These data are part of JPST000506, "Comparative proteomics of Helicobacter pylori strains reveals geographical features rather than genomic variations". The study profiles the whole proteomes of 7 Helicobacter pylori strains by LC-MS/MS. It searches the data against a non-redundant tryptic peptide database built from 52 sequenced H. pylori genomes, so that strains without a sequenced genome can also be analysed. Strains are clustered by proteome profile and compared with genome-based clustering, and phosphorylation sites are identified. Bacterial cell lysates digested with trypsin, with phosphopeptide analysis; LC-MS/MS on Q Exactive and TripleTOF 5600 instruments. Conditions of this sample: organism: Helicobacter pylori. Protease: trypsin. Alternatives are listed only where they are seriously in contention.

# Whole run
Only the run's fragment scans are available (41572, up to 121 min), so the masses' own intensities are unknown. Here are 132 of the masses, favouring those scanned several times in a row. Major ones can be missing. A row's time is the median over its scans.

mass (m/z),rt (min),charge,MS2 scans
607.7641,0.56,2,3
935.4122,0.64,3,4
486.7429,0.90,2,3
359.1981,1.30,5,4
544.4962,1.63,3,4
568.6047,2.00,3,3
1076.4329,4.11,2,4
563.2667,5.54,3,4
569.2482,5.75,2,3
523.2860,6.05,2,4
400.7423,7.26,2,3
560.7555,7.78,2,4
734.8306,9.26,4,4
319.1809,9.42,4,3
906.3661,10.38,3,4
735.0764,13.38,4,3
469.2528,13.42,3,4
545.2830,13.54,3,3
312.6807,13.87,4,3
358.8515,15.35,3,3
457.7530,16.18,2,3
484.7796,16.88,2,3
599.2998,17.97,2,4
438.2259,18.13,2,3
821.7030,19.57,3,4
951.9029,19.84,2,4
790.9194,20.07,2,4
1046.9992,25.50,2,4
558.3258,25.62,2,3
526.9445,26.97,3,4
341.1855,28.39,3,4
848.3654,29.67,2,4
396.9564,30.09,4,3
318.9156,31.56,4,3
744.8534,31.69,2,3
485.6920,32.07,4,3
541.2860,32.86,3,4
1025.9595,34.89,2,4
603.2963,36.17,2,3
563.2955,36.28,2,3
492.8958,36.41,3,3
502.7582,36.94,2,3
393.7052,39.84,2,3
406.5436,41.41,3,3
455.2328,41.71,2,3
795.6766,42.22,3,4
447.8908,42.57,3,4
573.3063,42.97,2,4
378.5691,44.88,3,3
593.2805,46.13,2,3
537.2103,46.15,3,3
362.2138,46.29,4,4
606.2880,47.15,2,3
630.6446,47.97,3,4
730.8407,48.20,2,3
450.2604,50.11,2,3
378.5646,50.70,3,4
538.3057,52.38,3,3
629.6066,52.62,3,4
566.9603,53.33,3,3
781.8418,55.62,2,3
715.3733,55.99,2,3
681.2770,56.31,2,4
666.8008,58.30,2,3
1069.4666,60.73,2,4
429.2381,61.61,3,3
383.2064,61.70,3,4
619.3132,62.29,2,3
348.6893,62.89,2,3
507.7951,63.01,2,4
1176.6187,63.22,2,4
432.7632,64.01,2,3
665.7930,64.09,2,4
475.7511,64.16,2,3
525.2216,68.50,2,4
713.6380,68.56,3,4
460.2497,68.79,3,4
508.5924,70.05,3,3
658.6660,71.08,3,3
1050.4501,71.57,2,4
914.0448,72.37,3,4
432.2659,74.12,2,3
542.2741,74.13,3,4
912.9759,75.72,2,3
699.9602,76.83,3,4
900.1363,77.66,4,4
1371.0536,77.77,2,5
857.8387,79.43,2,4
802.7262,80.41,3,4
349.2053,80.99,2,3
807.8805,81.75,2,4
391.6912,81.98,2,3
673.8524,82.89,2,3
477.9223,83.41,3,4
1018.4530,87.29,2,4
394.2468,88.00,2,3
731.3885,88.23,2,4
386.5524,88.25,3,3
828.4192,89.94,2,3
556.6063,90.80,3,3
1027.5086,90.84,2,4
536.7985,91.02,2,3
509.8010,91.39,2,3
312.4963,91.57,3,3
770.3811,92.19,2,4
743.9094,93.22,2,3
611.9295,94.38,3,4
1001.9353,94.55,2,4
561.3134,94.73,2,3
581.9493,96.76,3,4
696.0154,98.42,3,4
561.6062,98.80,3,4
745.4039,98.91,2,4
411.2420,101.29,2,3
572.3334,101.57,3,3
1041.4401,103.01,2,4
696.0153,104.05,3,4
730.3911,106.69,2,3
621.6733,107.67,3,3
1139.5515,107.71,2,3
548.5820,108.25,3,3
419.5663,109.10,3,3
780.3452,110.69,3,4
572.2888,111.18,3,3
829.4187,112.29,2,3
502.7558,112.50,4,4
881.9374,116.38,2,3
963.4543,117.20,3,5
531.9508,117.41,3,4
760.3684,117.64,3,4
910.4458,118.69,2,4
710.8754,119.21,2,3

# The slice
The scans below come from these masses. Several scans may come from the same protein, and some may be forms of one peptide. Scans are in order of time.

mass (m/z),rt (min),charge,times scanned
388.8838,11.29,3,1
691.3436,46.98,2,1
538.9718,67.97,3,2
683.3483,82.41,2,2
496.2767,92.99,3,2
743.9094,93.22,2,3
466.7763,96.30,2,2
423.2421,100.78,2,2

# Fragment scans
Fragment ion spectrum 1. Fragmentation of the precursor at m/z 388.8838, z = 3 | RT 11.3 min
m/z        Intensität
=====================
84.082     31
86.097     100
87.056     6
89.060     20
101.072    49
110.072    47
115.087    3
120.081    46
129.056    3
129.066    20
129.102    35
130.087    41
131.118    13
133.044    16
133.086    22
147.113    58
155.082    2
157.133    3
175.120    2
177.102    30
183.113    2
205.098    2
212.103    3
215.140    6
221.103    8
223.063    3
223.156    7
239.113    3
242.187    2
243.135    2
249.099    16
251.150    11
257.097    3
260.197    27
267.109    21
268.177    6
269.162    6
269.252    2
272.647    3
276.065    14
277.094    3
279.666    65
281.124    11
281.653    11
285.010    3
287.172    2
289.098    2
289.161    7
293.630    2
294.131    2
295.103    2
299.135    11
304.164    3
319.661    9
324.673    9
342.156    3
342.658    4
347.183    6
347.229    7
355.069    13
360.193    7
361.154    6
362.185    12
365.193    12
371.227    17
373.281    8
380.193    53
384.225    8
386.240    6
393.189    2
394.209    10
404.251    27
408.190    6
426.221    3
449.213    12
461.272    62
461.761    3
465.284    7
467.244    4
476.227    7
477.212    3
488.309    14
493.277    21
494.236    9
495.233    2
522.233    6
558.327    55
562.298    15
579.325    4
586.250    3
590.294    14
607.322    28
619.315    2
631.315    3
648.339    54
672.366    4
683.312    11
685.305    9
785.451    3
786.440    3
Matched peaks: 84.082 is K-NH3 immonium | 86.097 is L/I immonium | 87.056 is N immonium | 110.072 is H immonium | 129.102 is y1-H2O | 130.087 is y1-NH3 | 147.113 is y1 | 155.082 is int(PG) | 212.103 is int(NP) | 215.140 is a2 | 223.156 is int(HL-CO) | 239.113 is int(EH-CO) | 242.187 is y2-H2O | 243.135 is b2 | 249.099 is int(EH-H2O) | 251.150 is int(HL) | 260.197 is y2 | 267.109 is int(EH) | 279.666 is y6++ | 299.135 is int(PGGS) | 304.164 is b5++ | 347.229 is y3 | 362.185 is b3-H2O | 365.193 is int(HLN) | 380.193 is b3 | 384.225 is y8-H2O++ | 386.240 is y4-H2O | 404.251 is y4 | 461.272 is y5 | 461.761 is y9++ | 465.284 is a4 | 493.277 is b4 | 494.236 is int(EHLN) | 558.327 is y6 | 579.325 is a5 | 590.294 is b5-NH3 | 607.322 is b5 | 672.366 is y7 | 785.451 is y8
Likeliest peptide: LEHLNPGGSIK
Probability correct: 99%
From: Cysteine synthase (HG562_00515, A0AAE7P5T2)
Likely interfering peptide: GAC(cam)DILK [z=2] - 129.066 is b2 | 289.098 is b3 | 373.281 is y3 | 488.309 is y4 | 648.339 is y5

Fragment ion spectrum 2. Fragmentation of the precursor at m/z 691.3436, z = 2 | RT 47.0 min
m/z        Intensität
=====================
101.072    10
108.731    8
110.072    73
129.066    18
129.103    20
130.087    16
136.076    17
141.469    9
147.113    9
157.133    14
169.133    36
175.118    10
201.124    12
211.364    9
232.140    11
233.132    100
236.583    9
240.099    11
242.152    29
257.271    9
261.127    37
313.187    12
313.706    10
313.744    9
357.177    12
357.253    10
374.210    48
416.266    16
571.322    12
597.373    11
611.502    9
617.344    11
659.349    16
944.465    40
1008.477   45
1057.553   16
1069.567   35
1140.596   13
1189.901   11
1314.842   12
Matched peaks: 101.072 is Q immonium | 175.118 is y1 | 232.140 is y2 | 233.132 is a2 | 242.152 is int(AIG) | 261.127 is b2 | 357.177 is int(DAIG) | 374.210 is b3 | 416.266 is y4 | 659.349 is y6 | 1008.477 is y9
Likeliest peptide: M(ox)IITTM(ox)QDAIGR
Probability correct: 65%
Other possibilities: M(ox)ILTTM(ox)QDAIGR [35%]
These differ only by I and L, which have the same mass.
From: Cysteine synthase (HG562_00515, A0AAE7P5T2)

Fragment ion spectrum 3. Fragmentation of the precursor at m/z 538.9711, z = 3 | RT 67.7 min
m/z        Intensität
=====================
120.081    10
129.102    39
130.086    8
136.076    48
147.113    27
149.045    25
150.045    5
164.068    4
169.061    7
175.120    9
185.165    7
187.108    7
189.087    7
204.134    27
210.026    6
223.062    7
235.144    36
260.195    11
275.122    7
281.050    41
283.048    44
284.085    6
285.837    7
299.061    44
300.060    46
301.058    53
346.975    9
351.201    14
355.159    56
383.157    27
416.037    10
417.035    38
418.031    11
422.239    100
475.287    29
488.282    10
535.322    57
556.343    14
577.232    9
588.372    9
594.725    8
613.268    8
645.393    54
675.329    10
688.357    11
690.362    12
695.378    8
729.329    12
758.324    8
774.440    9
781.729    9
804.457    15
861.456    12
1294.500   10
Matched peaks: 129.102 is y1-H2O | 130.086 is y1-NH3 | 147.113 is y1 | 260.195 is y2 | 422.239 is y9-H2O++ | 475.287 is y5 | 556.343 is b5 | 588.372 is y6 | 645.393 is y7 | 774.440 is y8 | 861.456 is y9
Likeliest peptide: KVINTPTSEGISGAIK
Probability correct: 99%
From: Cysteine synthase (HG562_00515, A0AAE7P5T2)

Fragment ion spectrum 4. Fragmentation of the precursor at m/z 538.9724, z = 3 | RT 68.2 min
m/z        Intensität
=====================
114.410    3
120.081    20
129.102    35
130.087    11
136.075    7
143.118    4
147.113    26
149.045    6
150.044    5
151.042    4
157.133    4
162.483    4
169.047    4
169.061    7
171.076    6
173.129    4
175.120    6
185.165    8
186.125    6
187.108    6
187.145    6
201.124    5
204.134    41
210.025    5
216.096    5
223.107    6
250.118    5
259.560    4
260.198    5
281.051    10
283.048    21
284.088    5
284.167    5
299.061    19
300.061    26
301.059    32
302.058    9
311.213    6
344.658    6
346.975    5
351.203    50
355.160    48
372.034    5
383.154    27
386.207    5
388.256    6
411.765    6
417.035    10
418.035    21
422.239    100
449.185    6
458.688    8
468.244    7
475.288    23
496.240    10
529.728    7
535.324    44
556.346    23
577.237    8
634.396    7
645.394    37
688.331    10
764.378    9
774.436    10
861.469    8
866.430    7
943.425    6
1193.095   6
The same precursor as scan 3. Recurring here: that scan's b5, y1, y2, y5, y7, y8 and y9.
Matched peaks: 129.102 is y1-H2O | 130.087 is y1-NH3 | 147.113 is y1 | 216.096 is int(SGA) | 260.198 is y2 | 388.256 is y4 | 475.288 is y5 | 556.346 is b5 | 645.394 is y7 | 774.436 is y8 | 861.469 is y9
Likeliest peptide: KVINTPTSEGISGAIK
Probability correct: 99%
From: Cysteine synthase (HG562_00515, A0AAE7P5T2)

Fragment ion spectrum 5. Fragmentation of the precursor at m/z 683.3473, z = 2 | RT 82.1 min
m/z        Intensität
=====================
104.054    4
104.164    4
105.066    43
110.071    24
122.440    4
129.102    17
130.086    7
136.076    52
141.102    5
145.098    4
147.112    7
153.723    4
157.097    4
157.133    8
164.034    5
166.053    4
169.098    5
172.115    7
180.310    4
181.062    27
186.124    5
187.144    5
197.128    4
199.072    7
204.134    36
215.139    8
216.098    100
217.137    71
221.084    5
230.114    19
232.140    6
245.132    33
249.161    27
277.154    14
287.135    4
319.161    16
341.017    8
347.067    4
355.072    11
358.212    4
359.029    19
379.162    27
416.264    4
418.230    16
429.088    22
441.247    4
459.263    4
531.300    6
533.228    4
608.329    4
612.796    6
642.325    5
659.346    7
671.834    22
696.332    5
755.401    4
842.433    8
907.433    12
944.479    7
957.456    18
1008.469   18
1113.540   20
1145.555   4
Matched peaks: 104.054 is M immonium | 217.137 is a2 | 232.140 is y2 | 245.132 is b2 | 358.212 is b3 | 416.264 is y4 | 441.247 is b4-H2O | 459.263 is b4 | 642.325 is y6-NH3 | 659.346 is y6 | 907.433 is y8 | 944.479 is y9-CH4SO | 1008.469 is y9
Likeliest peptide: MIITTM(ox)QDAIGR
Probability correct: 65%
Other possibilities: MILTTM(ox)QDAIGR [35%]
These differ only by I and L, which have the same mass.
From: Cysteine synthase (HG562_00515, A0AAE7P5T2)

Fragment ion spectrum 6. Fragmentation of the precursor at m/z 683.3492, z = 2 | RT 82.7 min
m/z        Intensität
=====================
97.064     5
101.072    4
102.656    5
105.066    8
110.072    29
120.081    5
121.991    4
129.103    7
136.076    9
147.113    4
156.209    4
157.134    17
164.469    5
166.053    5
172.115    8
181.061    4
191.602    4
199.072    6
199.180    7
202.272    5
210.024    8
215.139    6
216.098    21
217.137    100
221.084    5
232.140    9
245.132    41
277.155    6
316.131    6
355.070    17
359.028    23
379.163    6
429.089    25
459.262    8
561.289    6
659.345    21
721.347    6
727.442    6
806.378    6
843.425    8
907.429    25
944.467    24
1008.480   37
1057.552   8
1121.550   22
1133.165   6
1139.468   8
Matched peaks: 101.072 is Q immonium | 215.139 is int(IT) | 217.137 is a2 | 232.140 is y2 | 245.132 is b2 | 459.262 is b4 | 561.289 is y10++ | 659.345 is y6 | 806.378 is y7 | 907.429 is y8 | 1008.480 is y9 | 1121.550 is y10
Likeliest peptide: MIITTM(ox)QDAIGR
Probability correct: 65%
Other possibilities: MILTTM(ox)QDAIGR [35%]
These differ only by I and L, which have the same mass.
From: Cysteine synthase (HG562_00515, A0AAE7P5T2)

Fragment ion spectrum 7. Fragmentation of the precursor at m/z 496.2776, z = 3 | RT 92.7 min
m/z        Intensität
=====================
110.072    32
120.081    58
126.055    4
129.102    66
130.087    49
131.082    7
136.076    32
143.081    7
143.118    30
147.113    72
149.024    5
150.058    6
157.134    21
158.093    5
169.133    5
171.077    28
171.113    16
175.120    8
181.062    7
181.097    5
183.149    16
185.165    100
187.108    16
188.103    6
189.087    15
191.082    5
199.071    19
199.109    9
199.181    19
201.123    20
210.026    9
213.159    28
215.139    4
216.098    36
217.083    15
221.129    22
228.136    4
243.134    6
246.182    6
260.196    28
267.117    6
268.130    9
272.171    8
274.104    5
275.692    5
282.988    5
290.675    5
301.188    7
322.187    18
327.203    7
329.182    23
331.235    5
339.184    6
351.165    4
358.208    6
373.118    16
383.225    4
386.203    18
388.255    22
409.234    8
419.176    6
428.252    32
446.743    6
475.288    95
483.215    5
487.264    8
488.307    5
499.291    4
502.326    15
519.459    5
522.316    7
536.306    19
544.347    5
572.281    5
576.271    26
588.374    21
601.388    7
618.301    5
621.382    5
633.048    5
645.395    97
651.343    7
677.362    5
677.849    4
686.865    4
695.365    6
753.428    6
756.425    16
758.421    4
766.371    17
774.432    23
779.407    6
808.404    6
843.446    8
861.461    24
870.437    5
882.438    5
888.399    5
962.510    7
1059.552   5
Relative to scan 3, this peptide measures about 128.08 Da lighter. The peaks in common include scan 3's y1, y2, y5, y6, y7, y8 and y9. Moved by the same mass: scan 3's b5 to 428.252 (b4 here).
Matched peaks: 129.102 is y1-H2O | 130.087 is y1-NH3 | 143.118 is int(GI-CO) | 147.113 is y1 | 171.077 is int(TS-H2O) | 171.113 is int(GI) | 181.097 is int(TP-H2O) | 185.165 is a2 | 188.103 is int(NT-CO) | 189.087 is int(TS) | 199.071 is int(SE-H2O) | 199.109 is int(TP) | 201.123 is int(IS) | 213.159 is b2 | 216.098 is int(NT) | 217.083 is int(SE) | 228.136 is int(IN) | 260.196 is y2 | 274.104 is int(SEG) | 327.203 is b3 | 329.182 is int(INT) | 331.235 is y3 | 388.255 is y4 | 428.252 is b4 | 475.288 is y5 | 588.374 is y6 | 645.395 is y7 | 695.365 is b7-H2O | 756.425 is y8-H2O | 774.432 is y8 | 843.446 is y9-H2O | 861.461 is y9 | 882.438 is b9-NH3 | 962.510 is y10 | 1059.552 is y11
Likeliest peptide: VINTPTSEGISGAIK
Probability correct: 99%
From: Cysteine synthase (HG562_00515, A0AAE7P5T2)

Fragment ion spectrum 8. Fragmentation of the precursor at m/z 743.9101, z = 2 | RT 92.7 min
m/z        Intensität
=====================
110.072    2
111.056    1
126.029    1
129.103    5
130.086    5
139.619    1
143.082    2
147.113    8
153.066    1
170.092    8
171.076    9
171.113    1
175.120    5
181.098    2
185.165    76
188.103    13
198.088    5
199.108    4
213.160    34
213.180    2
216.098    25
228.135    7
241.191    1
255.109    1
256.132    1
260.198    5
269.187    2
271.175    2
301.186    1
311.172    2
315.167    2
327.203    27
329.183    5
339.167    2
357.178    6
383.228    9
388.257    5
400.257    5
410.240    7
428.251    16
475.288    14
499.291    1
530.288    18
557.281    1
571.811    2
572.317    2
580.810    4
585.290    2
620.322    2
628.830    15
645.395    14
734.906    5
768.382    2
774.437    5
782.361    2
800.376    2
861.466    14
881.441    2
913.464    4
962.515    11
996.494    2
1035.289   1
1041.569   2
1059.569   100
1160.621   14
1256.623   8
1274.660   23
The same neutral mass as scan 7, at another charge and at about the same time. Shared peaks include that scan's y2, y4, y5, y7, y8, y9, y10 and y11.
Matched peaks: 129.103 is y1-H2O | 130.086 is y1-NH3 | 147.113 is y1 | 171.113 is int(GI) | 181.098 is int(TP-H2O) | 185.165 is a2 | 188.103 is int(NT-CO) | 198.088 is int(NT-H2O) | 199.108 is int(TP) | 213.160 is b2 | 216.098 is int(NT) | 228.135 is int(IN) | 260.198 is y2 | 311.172 is int(INT-H2O) | 315.167 is int(GISG) | 327.203 is b3 | 329.183 is int(INT) | 388.257 is y4 | 400.257 is a4 | 410.240 is b4-H2O | 428.251 is b4 | 475.288 is y5 | 530.288 is y11++ | 571.811 is y12-H2O++ | 572.317 is y12-H2O++ isotope | 580.810 is y12++ | 585.290 is int(PTSEGI) | 628.830 is y13-H2O++ | 645.395 is y7 | 734.906 is precursor-H2O++ | 774.437 is y8 | 861.466 is y9 | 881.441 is b9-H2O | 962.515 is y10 | 1041.569 is y11-H2O | 1059.569 is y11 | 1160.621 is y12 | 1274.660 is y13
Likeliest peptide: VINTPTSEGISGAIK
Probability correct: 99%
From: Cysteine synthase (HG562_00515, A0AAE7P5T2)

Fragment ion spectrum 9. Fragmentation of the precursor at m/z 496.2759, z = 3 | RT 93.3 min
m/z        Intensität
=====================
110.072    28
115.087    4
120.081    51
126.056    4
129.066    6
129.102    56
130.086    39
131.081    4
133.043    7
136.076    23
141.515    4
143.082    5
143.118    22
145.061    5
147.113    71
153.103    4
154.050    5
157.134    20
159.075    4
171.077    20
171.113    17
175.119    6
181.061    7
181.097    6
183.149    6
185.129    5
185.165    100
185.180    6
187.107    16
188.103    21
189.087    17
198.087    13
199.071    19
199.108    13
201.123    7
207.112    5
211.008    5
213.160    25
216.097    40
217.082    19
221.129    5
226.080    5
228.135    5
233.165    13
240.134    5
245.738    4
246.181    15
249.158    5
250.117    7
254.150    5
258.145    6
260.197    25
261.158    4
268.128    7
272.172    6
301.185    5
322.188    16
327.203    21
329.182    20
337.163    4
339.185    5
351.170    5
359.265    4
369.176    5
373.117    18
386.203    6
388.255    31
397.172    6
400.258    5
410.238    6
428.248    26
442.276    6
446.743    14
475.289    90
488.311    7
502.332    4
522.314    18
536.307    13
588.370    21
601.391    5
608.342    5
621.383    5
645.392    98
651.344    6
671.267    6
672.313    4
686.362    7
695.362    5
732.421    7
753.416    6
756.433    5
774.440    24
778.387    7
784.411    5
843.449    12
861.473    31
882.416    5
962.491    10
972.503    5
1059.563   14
Same neutral mass as scan 8, at another charge. Shared peaks include that scan's y1, y2, y4, y5, y7, y8, y9 and y11.
Matched peaks: 129.066 is int(GA) | 129.102 is y1-H2O | 130.086 is y1-NH3 | 143.118 is int(GI-CO) | 145.061 is int(SG) | 147.113 is y1 | 157.134 is int(AI-CO) | 171.077 is int(TS-H2O) | 171.113 is int(GI) | 181.097 is int(TP-H2O) | 185.129 is int(AI) | 185.165 is a2 | 188.103 is int(NT-CO) | 189.087 is int(TS) | 198.087 is int(NT-H2O) | 199.071 is int(SE-H2O) | 199.108 is int(TP) | 201.123 is int(IS) | 213.160 is b2 | 216.097 is int(NT) | 217.082 is int(SE) | 228.135 is int(IN) | 240.134 is int(GIS-H2O) | 258.145 is int(GIS) | 260.197 is y2 | 327.203 is b3 | 329.182 is int(INT) | 388.255 is y4 | 400.258 is a4 | 410.238 is b4-H2O | 428.248 is b4 | 475.289 is y5 | 588.370 is y6 | 608.342 is b6-H2O | 645.392 is y7 | 756.433 is y8-H2O | 774.440 is y8 | 843.449 is y9-H2O | 861.473 is y9 | 882.416 is b9-NH3 | 1059.563 is y11
Likeliest peptide: VINTPTSEGISGAIK
Probability correct: 99%
From: Cysteine synthase (HG562_00515, A0AAE7P5T2)

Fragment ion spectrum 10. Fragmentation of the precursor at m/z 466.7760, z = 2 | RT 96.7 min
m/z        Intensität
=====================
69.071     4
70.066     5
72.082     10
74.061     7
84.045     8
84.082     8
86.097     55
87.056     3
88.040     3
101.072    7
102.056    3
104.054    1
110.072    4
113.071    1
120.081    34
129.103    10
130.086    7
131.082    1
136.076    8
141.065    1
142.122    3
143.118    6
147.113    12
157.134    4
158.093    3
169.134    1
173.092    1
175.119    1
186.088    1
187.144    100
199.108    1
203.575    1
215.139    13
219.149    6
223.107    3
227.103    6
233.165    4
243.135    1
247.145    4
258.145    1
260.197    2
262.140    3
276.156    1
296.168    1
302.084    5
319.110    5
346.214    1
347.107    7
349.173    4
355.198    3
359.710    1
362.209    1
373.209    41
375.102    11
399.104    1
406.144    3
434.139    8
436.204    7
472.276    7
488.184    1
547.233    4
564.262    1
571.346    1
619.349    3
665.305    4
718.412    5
Matched peaks: 70.066 is P immonium | 72.082 is V immonium | 74.061 is a1 | 84.045 is E-H2O immonium | 84.082 is K-NH3 immonium | 86.097 is L/I immonium | 102.056 is E immonium | 120.081 is F immonium | 129.103 is y1-H2O | 130.086 is y1-NH3 | 147.113 is y1 | 187.144 is a2 | 199.108 is int(PE-CO) | 215.139 is b2 | 219.149 is int(FV-CO) | 227.103 is int(PE) | 247.145 is int(FV) | 258.145 is y2-H2O | 276.156 is y2 | 346.214 is int(FVV) | 355.198 is y3-H2O | 359.710 is y6++ | 362.209 is b3 | 373.209 is y3 | 472.276 is y4 | 571.346 is y5 | 718.412 is y6
Likeliest peptide: TIFVVPEK
Probability correct: 99%
From: Cysteine synthase (HG562_00515, A0AAE7P5T2)

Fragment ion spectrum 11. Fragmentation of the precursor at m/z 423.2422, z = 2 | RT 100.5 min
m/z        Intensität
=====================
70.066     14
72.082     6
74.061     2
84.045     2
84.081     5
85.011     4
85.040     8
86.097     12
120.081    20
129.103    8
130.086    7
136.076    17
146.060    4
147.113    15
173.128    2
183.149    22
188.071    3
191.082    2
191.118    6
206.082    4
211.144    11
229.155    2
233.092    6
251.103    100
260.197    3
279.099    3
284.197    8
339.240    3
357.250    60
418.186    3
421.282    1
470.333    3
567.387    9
Matched peaks: 70.066 is P immonium | 84.081 is K-NH3 immonium | 86.097 is L/I immonium | 129.103 is y1-H2O | 130.086 is y1-NH3 | 136.076 is Y immonium | 147.113 is y1 | 183.149 is int(PI-CO) | 211.144 is int(PI) | 251.103 is a2 | 260.197 is y2 | 279.099 is b2 | 284.197 is y5++ | 339.240 is y3-H2O | 357.250 is y3 | 421.282 is int(PIPL) | 470.333 is y4 | 567.387 is y5
Likeliest peptide: DYPIPLK
Probability correct: 65%
Other possibilities: DYPIPIK [35%]
These differ only by I and L, which have the same mass.
From: a variant or close relative of Cysteine synthase (HG562_00515, A0AAE7P5T2)

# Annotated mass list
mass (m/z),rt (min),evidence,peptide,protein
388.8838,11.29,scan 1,LEHLNPGGSIK,Cysteine synthase (A0AAE7P5T2)
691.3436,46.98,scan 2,M(ox)IITTM(ox)QDAIGR (I or L uncertain),Cysteine synthase (A0AAE7P5T2)
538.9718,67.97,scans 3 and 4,KVINTPTSEGISGAIK,Cysteine synthase (A0AAE7P5T2)
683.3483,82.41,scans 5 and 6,MIITTM(ox)QDAIGR (I or L uncertain),Cysteine synthase (A0AAE7P5T2)
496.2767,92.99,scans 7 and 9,VINTPTSEGISGAIK,Cysteine synthase (A0AAE7P5T2)
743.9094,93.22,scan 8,VINTPTSEGISGAIK,Cysteine synthase (A0AAE7P5T2)
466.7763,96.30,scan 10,TIFVVPEK,Cysteine synthase (A0AAE7P5T2)
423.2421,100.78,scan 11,DYPIPLK (I or L uncertain),a variant or close relative of Cysteine synthase (A0AAE7P5T2)

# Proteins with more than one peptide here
- Scans 1, 2, 3, 4, 5, 6, 7, 8, 9, 10 and 11: 6 peptides of Cysteine synthase (HG562_00515, A0AAE7P5T2) or of its close relatives.